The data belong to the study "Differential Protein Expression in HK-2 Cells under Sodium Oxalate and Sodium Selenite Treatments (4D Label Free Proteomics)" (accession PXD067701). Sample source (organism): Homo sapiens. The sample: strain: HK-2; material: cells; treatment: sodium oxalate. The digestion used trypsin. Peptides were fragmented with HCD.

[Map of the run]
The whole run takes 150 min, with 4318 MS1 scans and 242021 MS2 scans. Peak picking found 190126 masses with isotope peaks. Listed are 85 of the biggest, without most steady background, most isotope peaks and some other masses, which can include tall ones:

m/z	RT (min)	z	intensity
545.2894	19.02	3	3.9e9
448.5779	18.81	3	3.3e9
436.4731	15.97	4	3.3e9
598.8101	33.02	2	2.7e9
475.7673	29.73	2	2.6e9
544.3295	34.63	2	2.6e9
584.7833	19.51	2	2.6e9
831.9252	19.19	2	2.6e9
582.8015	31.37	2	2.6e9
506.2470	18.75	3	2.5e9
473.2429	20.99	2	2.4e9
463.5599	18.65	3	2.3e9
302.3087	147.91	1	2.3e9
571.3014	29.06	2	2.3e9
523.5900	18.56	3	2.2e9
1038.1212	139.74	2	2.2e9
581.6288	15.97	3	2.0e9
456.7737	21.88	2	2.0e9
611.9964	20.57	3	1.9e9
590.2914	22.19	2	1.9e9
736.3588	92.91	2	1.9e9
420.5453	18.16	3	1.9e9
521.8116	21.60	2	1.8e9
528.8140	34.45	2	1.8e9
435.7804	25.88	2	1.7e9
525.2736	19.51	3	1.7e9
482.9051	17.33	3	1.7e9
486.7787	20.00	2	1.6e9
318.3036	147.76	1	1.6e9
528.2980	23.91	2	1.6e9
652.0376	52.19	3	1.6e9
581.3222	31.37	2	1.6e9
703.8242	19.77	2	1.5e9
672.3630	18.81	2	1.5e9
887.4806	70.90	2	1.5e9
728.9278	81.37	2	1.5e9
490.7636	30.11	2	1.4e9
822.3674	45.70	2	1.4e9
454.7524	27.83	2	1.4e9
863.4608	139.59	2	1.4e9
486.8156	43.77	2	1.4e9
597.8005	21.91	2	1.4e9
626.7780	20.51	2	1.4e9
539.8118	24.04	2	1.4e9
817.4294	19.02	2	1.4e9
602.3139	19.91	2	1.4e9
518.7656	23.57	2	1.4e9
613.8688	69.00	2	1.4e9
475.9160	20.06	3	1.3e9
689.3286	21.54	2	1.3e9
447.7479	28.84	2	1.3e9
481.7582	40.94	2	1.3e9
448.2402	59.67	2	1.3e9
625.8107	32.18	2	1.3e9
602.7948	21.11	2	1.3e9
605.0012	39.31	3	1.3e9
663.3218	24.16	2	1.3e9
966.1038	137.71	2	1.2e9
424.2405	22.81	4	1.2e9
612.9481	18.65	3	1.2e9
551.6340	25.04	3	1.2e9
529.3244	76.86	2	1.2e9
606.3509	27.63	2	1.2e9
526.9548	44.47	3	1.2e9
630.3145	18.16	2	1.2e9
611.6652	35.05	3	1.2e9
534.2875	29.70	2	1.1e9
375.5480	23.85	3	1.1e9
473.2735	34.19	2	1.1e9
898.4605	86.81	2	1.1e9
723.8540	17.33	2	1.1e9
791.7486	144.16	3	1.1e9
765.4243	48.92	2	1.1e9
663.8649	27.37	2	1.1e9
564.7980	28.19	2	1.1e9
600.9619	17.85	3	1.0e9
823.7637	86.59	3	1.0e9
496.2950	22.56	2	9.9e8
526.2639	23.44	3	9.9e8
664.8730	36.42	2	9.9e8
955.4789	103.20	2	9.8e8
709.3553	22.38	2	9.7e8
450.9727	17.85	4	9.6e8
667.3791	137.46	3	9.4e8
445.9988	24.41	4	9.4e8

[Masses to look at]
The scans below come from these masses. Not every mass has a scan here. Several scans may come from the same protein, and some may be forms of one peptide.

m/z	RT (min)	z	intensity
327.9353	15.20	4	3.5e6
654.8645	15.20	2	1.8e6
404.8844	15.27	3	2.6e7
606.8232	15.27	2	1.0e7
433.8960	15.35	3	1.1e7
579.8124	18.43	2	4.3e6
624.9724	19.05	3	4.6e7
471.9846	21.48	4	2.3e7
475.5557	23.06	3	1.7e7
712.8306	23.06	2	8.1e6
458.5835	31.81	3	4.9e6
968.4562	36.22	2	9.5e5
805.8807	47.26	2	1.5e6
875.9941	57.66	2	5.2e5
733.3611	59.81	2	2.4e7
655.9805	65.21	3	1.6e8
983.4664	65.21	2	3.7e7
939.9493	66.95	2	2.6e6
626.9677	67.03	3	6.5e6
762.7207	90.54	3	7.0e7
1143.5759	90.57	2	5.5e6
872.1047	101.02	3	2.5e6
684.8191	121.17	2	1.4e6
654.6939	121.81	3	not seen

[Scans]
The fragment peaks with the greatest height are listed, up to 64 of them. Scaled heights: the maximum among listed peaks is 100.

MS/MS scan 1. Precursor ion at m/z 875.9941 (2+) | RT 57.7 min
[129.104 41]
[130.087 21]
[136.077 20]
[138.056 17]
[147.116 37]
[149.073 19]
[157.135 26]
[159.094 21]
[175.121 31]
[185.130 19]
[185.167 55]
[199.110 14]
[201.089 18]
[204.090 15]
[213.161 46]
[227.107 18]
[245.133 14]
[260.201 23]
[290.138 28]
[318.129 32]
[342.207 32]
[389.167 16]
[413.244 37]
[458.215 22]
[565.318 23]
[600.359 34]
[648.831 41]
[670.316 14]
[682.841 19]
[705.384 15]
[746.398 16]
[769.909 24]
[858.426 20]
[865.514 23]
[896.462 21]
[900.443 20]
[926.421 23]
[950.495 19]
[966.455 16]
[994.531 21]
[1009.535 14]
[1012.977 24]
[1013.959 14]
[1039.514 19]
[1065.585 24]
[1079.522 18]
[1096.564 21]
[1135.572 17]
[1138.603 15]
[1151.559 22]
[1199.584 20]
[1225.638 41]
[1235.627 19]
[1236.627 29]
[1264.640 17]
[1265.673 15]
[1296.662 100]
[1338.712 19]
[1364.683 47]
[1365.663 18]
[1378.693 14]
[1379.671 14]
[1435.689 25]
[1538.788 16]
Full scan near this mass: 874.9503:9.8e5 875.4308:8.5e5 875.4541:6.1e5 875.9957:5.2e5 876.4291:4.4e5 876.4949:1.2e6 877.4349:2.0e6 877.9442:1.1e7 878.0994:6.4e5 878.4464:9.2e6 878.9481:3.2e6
Best hit: LVEALC[Carbamidomethyl]AEHQINLIK
Estimated confidence: confident, 99%
Fragment matches:
  147.116 y_1
  260.201 y_2
  865.514 y_7
  1065.585 y_9
  1225.638 y_10
  1338.712 y_11
  705.384 y_12(2+)
  1538.788 y_13
  769.909 y_13(2+)
  213.161 b_2
  342.207 b_3
  413.244 b_4
  1151.559 b_10
  1264.640 b_11
  1378.693 b_12
  746.398 b_13(2+)
  129.104 y_1-H2O
  130.087 y_1-NH3
  185.167 a_2

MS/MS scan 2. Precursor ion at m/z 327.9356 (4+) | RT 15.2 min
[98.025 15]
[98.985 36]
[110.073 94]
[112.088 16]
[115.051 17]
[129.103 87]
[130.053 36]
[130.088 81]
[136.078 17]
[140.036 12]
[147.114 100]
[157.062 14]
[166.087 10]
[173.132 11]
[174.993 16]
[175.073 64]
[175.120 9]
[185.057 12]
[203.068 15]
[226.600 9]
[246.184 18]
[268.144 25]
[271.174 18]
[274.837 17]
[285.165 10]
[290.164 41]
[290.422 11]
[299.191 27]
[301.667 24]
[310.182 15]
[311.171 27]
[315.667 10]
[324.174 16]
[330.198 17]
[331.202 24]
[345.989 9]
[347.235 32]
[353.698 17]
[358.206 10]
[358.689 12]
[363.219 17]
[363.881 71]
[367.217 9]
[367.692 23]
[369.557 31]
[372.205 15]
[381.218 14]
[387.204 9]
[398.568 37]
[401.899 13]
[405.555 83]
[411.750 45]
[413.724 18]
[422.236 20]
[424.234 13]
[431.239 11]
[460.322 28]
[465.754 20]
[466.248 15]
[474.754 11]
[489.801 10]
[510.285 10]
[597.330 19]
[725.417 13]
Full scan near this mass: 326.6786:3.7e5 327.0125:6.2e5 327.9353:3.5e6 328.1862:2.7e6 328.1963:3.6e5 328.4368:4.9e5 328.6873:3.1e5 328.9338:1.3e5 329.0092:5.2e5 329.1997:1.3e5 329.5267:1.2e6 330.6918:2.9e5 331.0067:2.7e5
Best hit: DSQRPGAHLTVK
Estimated confidence: confident, 99%
Fragment matches:
  147.114 y_1
  246.184 y_2
  347.235 y_3
  460.322 y_4
  299.191 y_5(2+)
  363.219 y_7(2+)
  411.750 y_8(2+)
  274.837 y_8(3+)
  489.801 y_9(2+)
  369.557 y_10(3+)
  398.568 y_11(3+)
  203.068 b_2
  129.103 y_1-H2O
  130.088 y_1-NH3
  330.198 y_3-NH3
  185.057 b_2-H2O
  175.073 a_2
  372.205 SQR internal
  110.073 imm. H
  112.088 imm. R-NH3

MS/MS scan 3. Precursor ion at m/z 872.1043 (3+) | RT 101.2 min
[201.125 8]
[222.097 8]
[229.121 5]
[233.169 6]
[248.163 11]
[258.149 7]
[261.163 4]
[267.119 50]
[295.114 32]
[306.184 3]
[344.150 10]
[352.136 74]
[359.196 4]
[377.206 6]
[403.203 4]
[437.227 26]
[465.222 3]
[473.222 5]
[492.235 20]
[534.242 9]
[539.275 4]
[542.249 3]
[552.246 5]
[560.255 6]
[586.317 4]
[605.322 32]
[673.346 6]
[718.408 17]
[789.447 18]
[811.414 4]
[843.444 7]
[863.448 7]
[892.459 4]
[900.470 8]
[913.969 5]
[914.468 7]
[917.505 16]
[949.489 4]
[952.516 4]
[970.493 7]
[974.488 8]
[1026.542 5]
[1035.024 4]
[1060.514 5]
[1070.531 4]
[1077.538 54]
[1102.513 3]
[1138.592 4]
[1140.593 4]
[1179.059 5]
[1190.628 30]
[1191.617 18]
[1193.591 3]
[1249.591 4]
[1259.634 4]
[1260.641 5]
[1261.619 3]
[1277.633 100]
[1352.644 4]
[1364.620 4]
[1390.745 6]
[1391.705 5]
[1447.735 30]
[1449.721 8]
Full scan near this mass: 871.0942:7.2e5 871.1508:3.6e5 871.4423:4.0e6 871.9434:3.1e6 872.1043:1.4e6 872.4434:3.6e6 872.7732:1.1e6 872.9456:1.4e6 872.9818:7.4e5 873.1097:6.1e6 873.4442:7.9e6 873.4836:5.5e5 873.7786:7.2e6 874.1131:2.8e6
Best hit: no reliable match

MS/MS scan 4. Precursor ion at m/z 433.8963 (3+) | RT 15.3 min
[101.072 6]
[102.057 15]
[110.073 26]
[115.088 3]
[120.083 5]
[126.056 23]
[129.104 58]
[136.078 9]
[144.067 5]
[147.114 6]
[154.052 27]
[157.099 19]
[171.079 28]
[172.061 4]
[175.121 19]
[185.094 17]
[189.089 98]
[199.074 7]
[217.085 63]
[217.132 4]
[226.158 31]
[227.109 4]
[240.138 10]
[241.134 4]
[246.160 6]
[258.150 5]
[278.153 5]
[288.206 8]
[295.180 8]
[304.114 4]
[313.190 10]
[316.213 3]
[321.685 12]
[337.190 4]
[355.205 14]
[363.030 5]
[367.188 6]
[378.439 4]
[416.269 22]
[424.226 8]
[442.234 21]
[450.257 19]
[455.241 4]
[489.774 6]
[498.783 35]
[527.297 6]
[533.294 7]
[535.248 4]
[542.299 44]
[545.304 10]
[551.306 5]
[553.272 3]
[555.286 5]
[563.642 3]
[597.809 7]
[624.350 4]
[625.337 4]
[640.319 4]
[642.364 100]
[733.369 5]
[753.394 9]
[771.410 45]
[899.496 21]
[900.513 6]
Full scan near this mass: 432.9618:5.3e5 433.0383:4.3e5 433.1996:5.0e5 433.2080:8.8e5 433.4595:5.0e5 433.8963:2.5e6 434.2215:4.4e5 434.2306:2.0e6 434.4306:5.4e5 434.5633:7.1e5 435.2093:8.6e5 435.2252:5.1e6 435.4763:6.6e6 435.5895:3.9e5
Best hit: SESPKEPEQLR
Estimated confidence: confident, 99%
Fragment matches:
  175.121 y_1
  288.206 y_2
  416.269 y_3
  545.304 y_4
  642.364 y_5
  321.685 y_5(2+)
  771.410 y_6
  899.496 y_7
  450.257 y_7(2+)
  498.783 y_8(2+)
  542.299 y_9(2+)
  217.085 b_2
  304.114 b_3
  527.297 y_4-H2O
  624.350 y_5-H2O
  625.337 y_5-NH3
  753.394 y_6-H2O
  489.774 y_8-H2O(2+)
  533.294 y_9-H2O(2+)
  597.809 y_10-H2O(2+)
  199.074 b_2-H2O
  189.089 a_2
  157.099 SP-CO internal
  185.094 SP internal
  226.158 PK internal
  240.138 KE-H2O internal
  258.150 KE internal
  295.180 SPK-H2O internal
  313.190 SPK internal
  337.190 PKE-H2O internal
  355.205 PKE internal
  442.234 ESPK internal
  101.072 imm. Q
  102.057 imm. E

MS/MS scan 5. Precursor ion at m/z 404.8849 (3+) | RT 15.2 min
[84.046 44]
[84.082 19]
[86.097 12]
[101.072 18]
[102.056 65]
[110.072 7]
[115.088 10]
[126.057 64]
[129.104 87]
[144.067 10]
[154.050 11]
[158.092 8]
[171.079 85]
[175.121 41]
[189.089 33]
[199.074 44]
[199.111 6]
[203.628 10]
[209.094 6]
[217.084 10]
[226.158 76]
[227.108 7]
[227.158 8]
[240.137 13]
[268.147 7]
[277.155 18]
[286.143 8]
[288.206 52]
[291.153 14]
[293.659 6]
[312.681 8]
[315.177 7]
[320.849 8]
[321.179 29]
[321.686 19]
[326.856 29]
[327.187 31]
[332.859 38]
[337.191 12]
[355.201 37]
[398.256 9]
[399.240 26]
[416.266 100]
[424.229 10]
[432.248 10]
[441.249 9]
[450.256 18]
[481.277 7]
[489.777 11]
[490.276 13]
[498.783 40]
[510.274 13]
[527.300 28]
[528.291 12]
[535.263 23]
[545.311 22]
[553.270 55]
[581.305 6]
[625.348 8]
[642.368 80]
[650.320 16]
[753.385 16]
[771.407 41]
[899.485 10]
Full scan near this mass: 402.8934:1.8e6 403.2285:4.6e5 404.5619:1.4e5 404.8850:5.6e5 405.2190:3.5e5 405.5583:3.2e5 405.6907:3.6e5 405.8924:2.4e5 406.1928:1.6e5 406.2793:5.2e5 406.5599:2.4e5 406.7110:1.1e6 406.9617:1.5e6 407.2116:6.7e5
Against scan 4, this peptide measures about 87.03 Da lighter. Recurring here: scan 4's y_2, y_3, y_4, y_5, y_5(2+), y_6, y_7(2+) and y_8(2+). Moved by the same mass: that scan's b_3 to 217.084 (b_2 here).
Best hit: ESPKEPEQLR
Estimated confidence: confident, 99%
Fragment matches:
  175.121 y_1
  288.206 y_2
  416.266 y_3
  545.311 y_4
  642.368 y_5
  321.686 y_5(2+)
  771.407 y_6
  450.256 y_7(2+)
  498.783 y_8(2+)
  332.859 y_8(3+)
  217.084 b_2
  286.143 b_5(2+)
  158.092 y_1-NH3
  398.256 y_3-H2O
  399.240 y_3-NH3
  527.300 y_4-H2O
  312.681 y_5-H2O(2+)
  441.249 y_7-H2O(2+)
  489.777 y_8-H2O(2+)
  199.074 b_2-H2O
  553.270 b_5-H2O
  650.320 b_6-H2O
  102.056 a_1
  189.089 a_2
  226.158 PK internal
  337.191 PKE-H2O internal
  355.201 PKE internal
  84.046 imm. E-H2O
  84.082 imm. K-NH3
  86.097 imm. L/I
  101.072 imm. Q
  490.276 y_8-H2O(2+) iso1

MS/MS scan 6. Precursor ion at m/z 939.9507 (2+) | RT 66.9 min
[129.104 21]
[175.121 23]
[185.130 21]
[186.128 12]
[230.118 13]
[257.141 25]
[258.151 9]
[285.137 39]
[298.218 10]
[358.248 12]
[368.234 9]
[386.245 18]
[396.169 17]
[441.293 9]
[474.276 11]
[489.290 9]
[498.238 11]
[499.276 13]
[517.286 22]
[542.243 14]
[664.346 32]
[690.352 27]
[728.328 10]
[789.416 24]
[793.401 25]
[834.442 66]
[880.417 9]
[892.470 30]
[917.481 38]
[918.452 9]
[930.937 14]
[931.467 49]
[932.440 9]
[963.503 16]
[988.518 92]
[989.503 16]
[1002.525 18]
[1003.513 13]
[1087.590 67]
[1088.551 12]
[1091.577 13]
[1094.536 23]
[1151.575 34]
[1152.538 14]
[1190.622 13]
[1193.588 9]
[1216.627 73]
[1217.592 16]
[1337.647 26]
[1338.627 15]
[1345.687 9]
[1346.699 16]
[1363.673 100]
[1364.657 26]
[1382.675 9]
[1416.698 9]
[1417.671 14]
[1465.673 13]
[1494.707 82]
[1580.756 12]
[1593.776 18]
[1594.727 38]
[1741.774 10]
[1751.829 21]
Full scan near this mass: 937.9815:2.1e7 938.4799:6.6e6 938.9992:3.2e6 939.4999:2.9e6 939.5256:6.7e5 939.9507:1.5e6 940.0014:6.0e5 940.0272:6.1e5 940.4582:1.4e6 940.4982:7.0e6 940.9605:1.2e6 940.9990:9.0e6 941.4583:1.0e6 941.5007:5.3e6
Best hit: HFEQWGTLTDC[Carbamidomethyl]VVMR
Estimated confidence: confident, 99%
Fragment matches:
  175.121 y_1
  664.346 y_5
  880.417 y_7
  1094.536 y_9
  1151.575 y_10
  1337.647 y_11
  1465.673 y_12
  1594.727 y_13
  1741.774 y_14
  285.137 b_2
  542.243 b_4
  728.328 b_5
  396.169 b_3-H2O
  257.141 a_2
  930.937 prec-H2O(2+)

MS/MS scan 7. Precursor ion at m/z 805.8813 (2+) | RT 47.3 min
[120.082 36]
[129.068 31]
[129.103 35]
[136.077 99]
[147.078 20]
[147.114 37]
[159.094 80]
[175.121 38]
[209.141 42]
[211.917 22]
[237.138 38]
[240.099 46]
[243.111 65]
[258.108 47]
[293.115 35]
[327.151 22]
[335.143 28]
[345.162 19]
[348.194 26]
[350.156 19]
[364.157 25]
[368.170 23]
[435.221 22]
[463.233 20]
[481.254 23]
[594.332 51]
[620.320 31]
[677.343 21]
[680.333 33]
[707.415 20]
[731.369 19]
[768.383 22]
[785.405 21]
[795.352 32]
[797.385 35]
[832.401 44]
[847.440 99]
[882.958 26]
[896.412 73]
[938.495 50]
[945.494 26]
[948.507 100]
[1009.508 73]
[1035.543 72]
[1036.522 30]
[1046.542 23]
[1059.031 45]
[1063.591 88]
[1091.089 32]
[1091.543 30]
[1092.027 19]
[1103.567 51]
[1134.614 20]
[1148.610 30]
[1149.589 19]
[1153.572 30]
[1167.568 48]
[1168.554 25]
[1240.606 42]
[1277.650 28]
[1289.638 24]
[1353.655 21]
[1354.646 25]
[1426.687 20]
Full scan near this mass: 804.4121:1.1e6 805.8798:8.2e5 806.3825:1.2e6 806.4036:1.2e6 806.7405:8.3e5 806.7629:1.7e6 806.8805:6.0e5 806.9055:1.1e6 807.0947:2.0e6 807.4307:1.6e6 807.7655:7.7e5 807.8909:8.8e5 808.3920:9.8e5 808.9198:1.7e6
Best hit: EQWGTLTDC[Carbamidomethyl]VVM[Oxidation]R
Estimated confidence: confident, 99%
Fragment matches:
  175.121 y_1
  680.333 y_5
  795.352 y_6
  896.412 y_7
  1009.508 y_8
  1167.568 y_10
  1353.655 y_11
  258.108 b_2
  945.494 y_8-CH4SO
  1046.542 y_9-CH4SO
  1103.567 y_10-CH4SO
  240.099 b_2-H2O
  159.094 imm. W

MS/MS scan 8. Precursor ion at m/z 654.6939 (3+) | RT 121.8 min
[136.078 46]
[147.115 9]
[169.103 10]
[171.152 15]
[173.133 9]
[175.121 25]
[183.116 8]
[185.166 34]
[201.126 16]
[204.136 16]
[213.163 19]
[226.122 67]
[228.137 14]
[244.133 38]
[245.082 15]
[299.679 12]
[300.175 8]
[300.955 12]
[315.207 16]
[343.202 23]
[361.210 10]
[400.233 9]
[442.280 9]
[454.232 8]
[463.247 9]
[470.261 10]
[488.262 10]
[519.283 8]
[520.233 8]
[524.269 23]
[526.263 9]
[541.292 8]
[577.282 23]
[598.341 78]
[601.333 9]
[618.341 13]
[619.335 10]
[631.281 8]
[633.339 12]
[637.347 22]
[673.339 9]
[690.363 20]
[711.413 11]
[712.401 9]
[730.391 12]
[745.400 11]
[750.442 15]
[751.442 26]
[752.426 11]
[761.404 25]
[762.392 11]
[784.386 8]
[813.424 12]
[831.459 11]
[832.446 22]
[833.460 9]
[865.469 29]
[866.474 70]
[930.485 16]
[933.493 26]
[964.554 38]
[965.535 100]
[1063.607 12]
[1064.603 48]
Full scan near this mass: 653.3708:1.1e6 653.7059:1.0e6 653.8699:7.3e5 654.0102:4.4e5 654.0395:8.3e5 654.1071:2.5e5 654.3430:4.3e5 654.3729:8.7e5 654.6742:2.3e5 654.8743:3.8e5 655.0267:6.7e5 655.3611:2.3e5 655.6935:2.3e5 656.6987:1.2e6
Best hit: VLGFSEPTVVTAALNC[Carbamidomethyl]VGK
Estimated confidence: confident, 99%
Fragment matches:
  147.115 y_1
  204.136 y_2
  577.282 y_5
  690.363 y_6
  761.404 y_7
  832.446 y_8
  933.493 y_9
  213.163 b_2
  633.339 b_6
  730.391 b_7
  673.339 y_6-NH3
  813.424 b_8-H2O
  185.166 a_2
Likely also present: DKVVDLLYWR [z=2] - y_1 175.121, b_2 244.133, b_3 343.202, y_3 524.269, y_5 750.442, y_6 865.469, y_8 1063.607

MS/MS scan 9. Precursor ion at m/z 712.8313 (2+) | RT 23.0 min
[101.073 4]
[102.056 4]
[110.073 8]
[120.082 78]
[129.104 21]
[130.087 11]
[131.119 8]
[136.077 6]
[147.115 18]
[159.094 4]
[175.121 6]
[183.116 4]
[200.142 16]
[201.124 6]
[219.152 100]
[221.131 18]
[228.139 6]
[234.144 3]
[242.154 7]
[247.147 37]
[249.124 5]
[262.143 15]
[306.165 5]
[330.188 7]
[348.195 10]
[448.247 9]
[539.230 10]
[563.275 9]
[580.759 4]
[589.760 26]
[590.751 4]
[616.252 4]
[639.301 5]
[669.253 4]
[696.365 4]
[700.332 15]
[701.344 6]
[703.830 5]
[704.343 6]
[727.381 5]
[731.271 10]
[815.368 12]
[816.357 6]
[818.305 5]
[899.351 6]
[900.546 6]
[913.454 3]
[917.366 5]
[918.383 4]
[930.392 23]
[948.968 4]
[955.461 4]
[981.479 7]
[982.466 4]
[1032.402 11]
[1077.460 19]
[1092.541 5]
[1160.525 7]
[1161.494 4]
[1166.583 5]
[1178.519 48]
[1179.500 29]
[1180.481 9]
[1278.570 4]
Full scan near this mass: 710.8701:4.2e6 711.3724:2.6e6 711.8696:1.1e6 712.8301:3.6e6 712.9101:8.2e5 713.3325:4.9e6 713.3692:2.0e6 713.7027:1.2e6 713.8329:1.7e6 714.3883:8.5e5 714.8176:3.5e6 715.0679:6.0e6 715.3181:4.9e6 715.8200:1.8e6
Best hit: FVTFDDHDSVDK
Estimated confidence: confident, 99%
Fragment matches:
  147.115 y_1
  262.143 y_2
  448.247 y_4
  563.275 y_5
  700.332 y_6
  815.368 y_7
  930.392 y_8
  1077.460 y_9
  539.230 y_9(2+)
  1178.519 y_10
  589.760 y_10(2+)
  247.147 b_2
  348.195 b_3
  129.104 y_1-H2O
  130.087 y_1-NH3
  1161.494 y_10-NH3
  580.759 y_10-H2O(2+)
  330.188 b_3-H2O
  219.152 a_2
  703.830 prec-H2O(2+)
  110.073 imm. H
  120.082 imm. F

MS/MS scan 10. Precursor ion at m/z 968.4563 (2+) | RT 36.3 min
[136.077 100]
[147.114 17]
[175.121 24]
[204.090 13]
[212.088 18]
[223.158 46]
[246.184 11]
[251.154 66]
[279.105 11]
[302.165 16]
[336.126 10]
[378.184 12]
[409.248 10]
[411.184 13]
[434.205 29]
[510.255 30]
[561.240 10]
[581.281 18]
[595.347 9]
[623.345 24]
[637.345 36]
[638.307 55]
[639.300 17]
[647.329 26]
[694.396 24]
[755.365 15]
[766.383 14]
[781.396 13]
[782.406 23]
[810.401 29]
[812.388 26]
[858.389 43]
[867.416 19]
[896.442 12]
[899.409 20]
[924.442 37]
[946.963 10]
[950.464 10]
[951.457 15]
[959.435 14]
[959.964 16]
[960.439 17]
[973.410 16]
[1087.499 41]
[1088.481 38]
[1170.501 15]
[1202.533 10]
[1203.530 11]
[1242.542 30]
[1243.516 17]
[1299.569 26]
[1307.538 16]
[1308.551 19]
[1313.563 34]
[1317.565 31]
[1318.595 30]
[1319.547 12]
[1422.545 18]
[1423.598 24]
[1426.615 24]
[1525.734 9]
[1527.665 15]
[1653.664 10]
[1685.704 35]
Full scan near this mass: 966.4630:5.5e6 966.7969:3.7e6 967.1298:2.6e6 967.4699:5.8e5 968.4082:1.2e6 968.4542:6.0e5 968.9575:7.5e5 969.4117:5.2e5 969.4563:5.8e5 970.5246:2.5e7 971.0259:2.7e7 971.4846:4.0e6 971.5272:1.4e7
Best hit: HLC[Carbamidomethyl]VLASNC[Carbamidomethyl]DEPMYVK
Estimated confidence: confident, 99%
Fragment matches:
  147.114 y_1
  246.184 y_2
  409.248 y_3
  637.345 y_5
  766.383 y_6
  1242.542 y_10
  1313.563 y_11
  1426.615 y_12
  1525.734 y_13
  1685.704 y_14
  251.154 b_2
  411.184 b_3
  510.255 b_4
  623.345 b_5
  781.396 b_7
  1170.501 b_10
  1299.569 b_11
  1527.665 b_13
  223.158 a_2
  595.347 a_5
  959.435 prec-H2O(2+)
  136.077 imm. Y

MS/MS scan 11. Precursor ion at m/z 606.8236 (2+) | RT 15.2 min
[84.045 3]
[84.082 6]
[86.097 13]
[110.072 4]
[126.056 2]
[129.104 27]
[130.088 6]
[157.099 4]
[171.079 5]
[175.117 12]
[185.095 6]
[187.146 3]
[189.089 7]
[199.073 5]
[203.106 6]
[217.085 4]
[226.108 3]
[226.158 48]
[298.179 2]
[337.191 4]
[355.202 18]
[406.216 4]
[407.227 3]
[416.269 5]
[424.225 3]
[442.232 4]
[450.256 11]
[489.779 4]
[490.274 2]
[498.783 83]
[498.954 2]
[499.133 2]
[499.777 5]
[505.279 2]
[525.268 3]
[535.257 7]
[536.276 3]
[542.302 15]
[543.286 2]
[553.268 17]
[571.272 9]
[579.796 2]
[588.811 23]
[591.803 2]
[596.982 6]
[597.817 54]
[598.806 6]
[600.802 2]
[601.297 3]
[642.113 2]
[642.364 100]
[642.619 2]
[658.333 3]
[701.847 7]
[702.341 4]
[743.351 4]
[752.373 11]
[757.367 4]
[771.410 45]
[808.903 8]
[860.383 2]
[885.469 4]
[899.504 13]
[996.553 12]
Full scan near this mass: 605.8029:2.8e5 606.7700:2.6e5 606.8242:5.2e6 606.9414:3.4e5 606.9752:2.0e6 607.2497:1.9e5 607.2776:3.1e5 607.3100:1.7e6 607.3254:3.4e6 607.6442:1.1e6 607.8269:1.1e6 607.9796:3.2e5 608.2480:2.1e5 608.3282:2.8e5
The same neutral mass as scan 5, in a different charge state and at about the same time. Shared peaks include that scan's b_2, y_1, y_3, y_5, y_6, y_7(2+) and y_8(2+).
Best hit: ESPKEPEQLR
Estimated confidence: confident, 99%
Fragment matches:
  175.117 y_1
  416.269 y_3
  642.364 y_5
  771.410 y_6
  899.504 y_7
  450.256 y_7(2+)
  996.553 y_8
  498.783 y_8(2+)
  542.302 y_9(2+)
  217.085 b_2
  442.232 b_4
  571.272 b_5
  489.779 y_8-H2O(2+)
  490.274 y_8-NH3(2+)
  199.073 b_2-H2O
  424.225 b_4-H2O
  553.268 b_5-H2O
  189.089 a_2
  543.286 a_5
  597.817 prec-H2O(2+)
  157.099 SP-CO internal
  185.095 SP internal
  226.158 PK internal
  337.191 PKE-H2O internal
  355.202 PKE internal
  84.045 imm. E-H2O
  84.082 imm. K-NH3
  86.097 imm. L/I

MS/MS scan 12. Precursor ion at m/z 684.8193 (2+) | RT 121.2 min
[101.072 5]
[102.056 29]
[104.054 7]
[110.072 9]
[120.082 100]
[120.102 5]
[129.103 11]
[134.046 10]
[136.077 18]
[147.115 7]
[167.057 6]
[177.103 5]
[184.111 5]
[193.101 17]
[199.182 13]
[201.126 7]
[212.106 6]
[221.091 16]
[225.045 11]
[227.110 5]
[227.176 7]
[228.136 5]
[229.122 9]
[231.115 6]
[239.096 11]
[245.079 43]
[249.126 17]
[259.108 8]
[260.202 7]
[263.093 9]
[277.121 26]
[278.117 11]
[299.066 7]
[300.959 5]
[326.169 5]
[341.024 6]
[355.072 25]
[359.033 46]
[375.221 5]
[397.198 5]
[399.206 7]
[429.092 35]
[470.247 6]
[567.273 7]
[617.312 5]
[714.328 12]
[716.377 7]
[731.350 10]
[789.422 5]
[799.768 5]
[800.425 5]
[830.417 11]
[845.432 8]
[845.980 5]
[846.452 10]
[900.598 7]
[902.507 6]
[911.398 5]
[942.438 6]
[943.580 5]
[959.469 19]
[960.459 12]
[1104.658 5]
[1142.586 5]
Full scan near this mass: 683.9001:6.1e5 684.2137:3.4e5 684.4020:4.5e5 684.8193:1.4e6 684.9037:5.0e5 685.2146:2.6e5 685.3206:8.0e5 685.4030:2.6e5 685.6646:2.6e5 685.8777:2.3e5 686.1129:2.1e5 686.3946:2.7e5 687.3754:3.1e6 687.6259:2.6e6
Best hit: NPPGFAFVEFED
Estimated confidence: leaning, 80%
Fragment matches:
  134.046 y_1
  263.093 y_2
  212.106 b_2
  731.350 b_7
  830.417 b_8
  959.469 b_9
  245.079 y_2-H2O
  714.328 b_7-NH3
  942.438 b_9-NH3
  184.111 a_2
  399.206 PPGF internal
  470.247 PPGFA internal
  617.312 PPGFAF internal
  102.056 imm. E
  120.082 imm. F

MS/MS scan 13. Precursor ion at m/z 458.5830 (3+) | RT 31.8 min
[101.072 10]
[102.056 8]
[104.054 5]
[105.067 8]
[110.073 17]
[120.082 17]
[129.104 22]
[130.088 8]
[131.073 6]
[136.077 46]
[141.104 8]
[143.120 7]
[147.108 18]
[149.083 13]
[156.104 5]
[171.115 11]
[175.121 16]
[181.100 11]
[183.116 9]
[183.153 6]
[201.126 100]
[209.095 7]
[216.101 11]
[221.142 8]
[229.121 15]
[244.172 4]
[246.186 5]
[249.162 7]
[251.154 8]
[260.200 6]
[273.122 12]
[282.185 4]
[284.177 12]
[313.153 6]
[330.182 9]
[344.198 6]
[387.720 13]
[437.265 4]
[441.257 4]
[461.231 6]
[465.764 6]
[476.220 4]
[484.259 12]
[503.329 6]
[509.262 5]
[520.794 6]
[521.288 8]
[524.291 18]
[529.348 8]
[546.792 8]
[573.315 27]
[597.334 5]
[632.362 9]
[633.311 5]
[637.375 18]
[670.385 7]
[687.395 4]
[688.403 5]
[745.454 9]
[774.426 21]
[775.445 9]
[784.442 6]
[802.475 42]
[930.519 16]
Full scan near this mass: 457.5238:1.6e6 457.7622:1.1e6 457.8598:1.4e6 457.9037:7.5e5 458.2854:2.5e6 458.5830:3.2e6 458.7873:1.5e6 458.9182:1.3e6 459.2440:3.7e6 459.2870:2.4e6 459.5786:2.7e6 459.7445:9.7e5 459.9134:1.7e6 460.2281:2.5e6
Best hit: DISQGVHISVYR
Estimated confidence: confident, 99%
Fragment matches:
  175.121 y_1
  524.291 y_4
  637.375 y_5
  774.426 y_6
  387.720 y_6(2+)
  930.519 y_8
  465.764 y_8(2+)
  573.315 y_10(2+)
  229.121 b_2
  520.794 y_9-H2O(2+)
  521.288 y_9-NH3(2+)
  201.126 a_2
  216.101 SQ internal
  251.154 HI internal
  273.122 SQG internal
  101.072 imm. Q
  110.073 imm. H
  136.077 imm. Y

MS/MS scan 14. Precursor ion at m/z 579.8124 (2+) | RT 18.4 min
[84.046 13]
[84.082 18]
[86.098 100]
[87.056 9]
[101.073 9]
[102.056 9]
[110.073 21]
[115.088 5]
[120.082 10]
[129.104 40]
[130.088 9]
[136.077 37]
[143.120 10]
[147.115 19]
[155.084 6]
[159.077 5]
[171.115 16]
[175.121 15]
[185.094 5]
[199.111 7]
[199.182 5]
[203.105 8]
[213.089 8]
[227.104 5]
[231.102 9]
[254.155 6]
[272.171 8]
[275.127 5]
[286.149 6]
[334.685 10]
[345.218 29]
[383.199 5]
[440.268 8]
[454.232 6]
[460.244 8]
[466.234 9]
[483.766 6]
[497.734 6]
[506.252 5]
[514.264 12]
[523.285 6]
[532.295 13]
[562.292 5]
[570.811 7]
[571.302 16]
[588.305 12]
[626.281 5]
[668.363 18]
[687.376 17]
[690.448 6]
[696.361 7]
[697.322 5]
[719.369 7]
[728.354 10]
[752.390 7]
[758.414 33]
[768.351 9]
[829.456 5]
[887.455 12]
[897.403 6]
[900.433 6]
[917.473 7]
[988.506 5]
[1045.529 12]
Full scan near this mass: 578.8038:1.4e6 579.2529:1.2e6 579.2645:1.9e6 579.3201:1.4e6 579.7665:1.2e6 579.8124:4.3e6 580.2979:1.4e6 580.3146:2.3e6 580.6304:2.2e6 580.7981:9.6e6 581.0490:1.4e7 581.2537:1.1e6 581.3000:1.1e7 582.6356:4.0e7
Best hit: LGTEAVQDPTK
Estimated confidence: confident, 99%
Fragment matches:
  147.115 y_1
  345.218 y_3
  460.244 y_4
  588.305 y_5
  687.376 y_6
  758.414 y_7
  887.455 y_8
  988.506 y_9
  1045.529 y_10
  171.115 b_2
  129.104 y_1-H2O
  130.088 y_1-NH3
  514.264 y_10-H2O(2+)
  254.155 b_3-H2O
  383.199 b_4-H2O
  454.232 b_5-H2O
  143.120 a_2
  570.811 prec-H2O(2+)
  571.302 prec-NH3(2+)
  159.077 GT internal
  185.094 DP-CO internal
  199.111 PT internal
  203.105 TE-CO internal
  213.089 DP internal
  231.102 TE internal
  84.046 imm. E-H2O
  84.082 imm. K-NH3
  86.098 imm. L/I
  101.073 imm. Q
  102.056 imm. E

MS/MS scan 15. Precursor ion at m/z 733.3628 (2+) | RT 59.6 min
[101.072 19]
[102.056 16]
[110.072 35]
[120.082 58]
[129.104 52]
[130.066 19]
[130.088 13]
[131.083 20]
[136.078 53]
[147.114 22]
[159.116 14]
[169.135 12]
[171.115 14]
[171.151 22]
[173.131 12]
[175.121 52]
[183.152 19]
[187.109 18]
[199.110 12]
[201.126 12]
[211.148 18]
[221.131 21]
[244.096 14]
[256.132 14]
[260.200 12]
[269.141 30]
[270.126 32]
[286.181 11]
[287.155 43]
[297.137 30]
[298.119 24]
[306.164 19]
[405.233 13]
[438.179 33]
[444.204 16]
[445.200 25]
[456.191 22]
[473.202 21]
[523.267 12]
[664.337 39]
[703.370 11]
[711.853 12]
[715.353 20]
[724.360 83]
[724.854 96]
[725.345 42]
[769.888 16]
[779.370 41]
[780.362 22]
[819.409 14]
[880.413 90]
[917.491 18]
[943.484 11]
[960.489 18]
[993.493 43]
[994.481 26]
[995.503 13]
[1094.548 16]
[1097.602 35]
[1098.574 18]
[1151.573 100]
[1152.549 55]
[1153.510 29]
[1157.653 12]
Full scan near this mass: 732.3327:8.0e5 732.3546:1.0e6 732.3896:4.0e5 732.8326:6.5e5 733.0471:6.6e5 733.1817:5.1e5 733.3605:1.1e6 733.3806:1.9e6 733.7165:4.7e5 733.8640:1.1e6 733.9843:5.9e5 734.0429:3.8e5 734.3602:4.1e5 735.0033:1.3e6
Against scan 6, the neutral mass is about 413.18 Da lighter. Recurring here: scan 6's y_1, y_5, y_7, y_9 and y_10.
Best hit: QWGTLTDC[Carbamidomethyl]VVMR
Estimated confidence: confident, 99%
Fragment matches:
  175.121 y_1
  306.164 y_2
  405.233 y_3
  664.337 y_5
  779.370 y_6
  880.413 y_7
  993.493 y_8
  1094.548 y_9
  1151.573 y_10
  297.137 b_2-H2O
  298.119 b_2-NH3
  456.191 b_4-NH3
  101.072 a_1
  287.155 a_2
  724.360 prec-H2O(2+)
  724.854 prec-NH3(2+)

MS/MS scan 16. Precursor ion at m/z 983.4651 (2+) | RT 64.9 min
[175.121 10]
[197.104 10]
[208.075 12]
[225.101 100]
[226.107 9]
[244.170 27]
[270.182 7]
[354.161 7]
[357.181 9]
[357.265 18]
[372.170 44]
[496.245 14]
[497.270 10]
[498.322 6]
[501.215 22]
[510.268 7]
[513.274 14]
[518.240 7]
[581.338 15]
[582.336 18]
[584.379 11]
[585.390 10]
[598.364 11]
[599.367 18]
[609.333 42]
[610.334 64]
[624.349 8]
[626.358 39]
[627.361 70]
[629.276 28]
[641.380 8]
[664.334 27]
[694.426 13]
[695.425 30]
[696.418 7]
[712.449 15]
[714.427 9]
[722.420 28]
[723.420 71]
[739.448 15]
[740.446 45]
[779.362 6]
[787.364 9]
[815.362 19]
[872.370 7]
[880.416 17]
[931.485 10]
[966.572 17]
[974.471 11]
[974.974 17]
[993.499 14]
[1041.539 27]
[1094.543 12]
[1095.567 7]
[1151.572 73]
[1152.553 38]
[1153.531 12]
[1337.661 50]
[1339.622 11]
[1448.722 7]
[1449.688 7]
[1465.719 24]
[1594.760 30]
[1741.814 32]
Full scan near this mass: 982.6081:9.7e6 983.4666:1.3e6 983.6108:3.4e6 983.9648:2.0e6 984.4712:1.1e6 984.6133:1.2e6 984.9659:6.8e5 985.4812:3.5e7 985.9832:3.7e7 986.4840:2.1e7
Relative to scan 6, this peptide measures about 87.03 Da heavier. Recurring here: that scan's y_1, y_5, y_7, y_9, y_10, y_11 and y_13. Moved by the same mass: that scan's b_2 to 372.170 (b_3 here), b_4 to 629.276 (b_5 here), b_5 to 815.362 (b_6 here).
Best hit: SHFEQWGTLTDC[Carbamidomethyl]VVMR
Estimated confidence: confident, 99%
Fragment matches:
  175.121 y_1
  664.334 y_5
  779.362 y_6
  880.416 y_7
  993.499 y_8
  1094.543 y_9
  1151.572 y_10
  1337.661 y_11
  1465.719 y_12
  1594.760 y_13
  1741.814 y_14
  225.101 b_2
  372.170 b_3
  501.215 b_4
  629.276 b_5
  815.362 b_6
  872.370 b_7
  354.161 b_3-H2O
  197.104 a_2
  787.364 a_6
  974.471 prec-H2O(2+)
  974.974 prec-H2O(2+) iso1

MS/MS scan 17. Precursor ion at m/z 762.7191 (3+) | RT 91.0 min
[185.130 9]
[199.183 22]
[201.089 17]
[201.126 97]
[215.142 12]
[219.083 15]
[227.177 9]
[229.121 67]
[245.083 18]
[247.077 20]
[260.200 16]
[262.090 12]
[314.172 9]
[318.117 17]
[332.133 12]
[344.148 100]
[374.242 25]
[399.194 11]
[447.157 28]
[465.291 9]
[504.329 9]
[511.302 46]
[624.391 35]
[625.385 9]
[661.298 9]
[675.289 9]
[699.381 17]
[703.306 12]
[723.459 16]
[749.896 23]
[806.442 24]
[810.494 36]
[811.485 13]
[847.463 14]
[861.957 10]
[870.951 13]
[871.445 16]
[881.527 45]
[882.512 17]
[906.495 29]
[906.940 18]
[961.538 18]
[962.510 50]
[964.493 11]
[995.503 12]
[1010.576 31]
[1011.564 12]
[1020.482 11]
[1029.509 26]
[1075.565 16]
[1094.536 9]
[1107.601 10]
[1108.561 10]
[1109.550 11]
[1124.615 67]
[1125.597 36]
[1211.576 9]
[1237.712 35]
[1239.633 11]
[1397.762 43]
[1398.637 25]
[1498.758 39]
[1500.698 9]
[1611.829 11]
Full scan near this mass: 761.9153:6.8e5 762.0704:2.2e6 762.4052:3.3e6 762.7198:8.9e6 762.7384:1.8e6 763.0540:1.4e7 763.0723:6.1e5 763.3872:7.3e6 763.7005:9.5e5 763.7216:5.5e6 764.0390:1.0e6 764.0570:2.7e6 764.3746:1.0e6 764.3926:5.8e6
Best hit: VEDMAELTC[Carbamidomethyl]LNEASVLHNLK
Estimated confidence: confident, 99%
Fragment matches:
  260.200 y_2
  374.242 y_3
  511.302 y_4
  624.391 y_5
  723.459 y_6
  810.494 y_7
  881.527 y_8
  1010.576 y_9
  1124.615 y_10
  1237.712 y_11
  699.381 y_12(2+)
  1498.758 y_13
  749.896 y_13(2+)
  806.442 y_14(2+)
  870.951 y_15(2+)
  906.495 y_16(2+)
  1029.509 y_18(2+)
  229.121 b_2
  344.148 b_3
  1107.601 y_10-NH3
  861.957 y_15-H2O(2+)
  201.126 a_2
  201.089 AE internal
  215.142 LT internal
  219.083 DM-CO internal
  247.077 DM internal
  262.090 TC[Carbamidomethyl] internal
  314.172 AEL internal
  318.117 DMA internal
  332.133 MAE internal
  447.157 EDMA internal
  871.445 y_15(2+) iso1

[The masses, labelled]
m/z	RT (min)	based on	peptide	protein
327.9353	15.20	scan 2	DSQRPGAHLTVK	HNRNPA1 (or a close relative)
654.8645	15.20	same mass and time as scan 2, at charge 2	DSQRPGAHLTVK	HNRNPA1 (or a close relative)
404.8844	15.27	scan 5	ESPKEPEQLR	HNRNPA1 (or a close relative)
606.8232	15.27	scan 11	ESPKEPEQLR	HNRNPA1 (or a close relative)
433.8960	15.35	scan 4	SESPKEPEQLR	HNRNPA1 (or a close relative)
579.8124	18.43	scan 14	LGTEAVQDPTK	PRPF3
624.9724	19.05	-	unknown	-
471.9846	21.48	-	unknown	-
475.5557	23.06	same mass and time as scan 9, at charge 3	FVTFDDHDSVDK	HNRNPA1 (or a close relative)
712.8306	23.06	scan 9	FVTFDDHDSVDK	HNRNPA1 (or a close relative)
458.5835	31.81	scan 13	DISQGVHISVYR	PRPF3
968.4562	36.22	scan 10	HLC[Carbamidomethyl]VLASNC[Carbamidomethyl]DEPMYVK	RPS12
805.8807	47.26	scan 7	EQWGTLTDC[Carbamidomethyl]VVM[Oxidation]R	HNRNPA1 (or a close relative)
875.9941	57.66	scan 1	LVEALC[Carbamidomethyl]AEHQINLIK	RPS12
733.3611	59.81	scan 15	QWGTLTDC[Carbamidomethyl]VVMR	HNRNPA1 (or a close relative)
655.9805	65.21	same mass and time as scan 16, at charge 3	SHFEQWGTLTDC[Carbamidomethyl]VVMR	HNRNPA1 (or a close relative)
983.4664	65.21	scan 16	SHFEQWGTLTDC[Carbamidomethyl]VVMR	HNRNPA1 (or a close relative)
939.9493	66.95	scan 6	HFEQWGTLTDC[Carbamidomethyl]VVMR	HNRNPA1 (or a close relative)
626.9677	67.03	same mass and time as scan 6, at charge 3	HFEQWGTLTDC[Carbamidomethyl]VVMR	HNRNPA1 (or a close relative)
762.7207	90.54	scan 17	VEDMAELTC[Carbamidomethyl]LNEASVLHNLK	MYH9 (or a close relative)
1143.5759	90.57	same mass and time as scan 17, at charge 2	VEDMAELTC[Carbamidomethyl]LNEASVLHNLK	MYH9 (or a close relative)
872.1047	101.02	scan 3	unknown	-
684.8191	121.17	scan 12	NPPGFAFVEFED (uncertain)	SRSF3 (or a close relative), if the peptide is right
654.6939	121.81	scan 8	VLGFSEPTVVTAALNC[Carbamidomethyl]VGK	PRPF3

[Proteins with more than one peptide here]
- Scans 1 and 10: 2 peptides of Small ribosomal subunit protein eS12 (RPS12, P25398). These scans cover residues 48-78 of its 132 residues.
- Scans 2, 4, 5, 6, 7, 9, 11, 15 and 16: 8 peptides of Heterogeneous nuclear ribonucleoprotein A1 (HNRNPA1, P09651). These scans cover residues 4-14, 32-47, 94-105 and 150-161 of its 372 residues. Each could also come from a close relative.
- Scans 8, 13 and 14: 3 peptides of U4/U6 small nuclear ribonucleoprotein Prp3 (PRPF3, O43395). These scans cover residues 22-40, 485-495 and 536-547 of its 683 residues.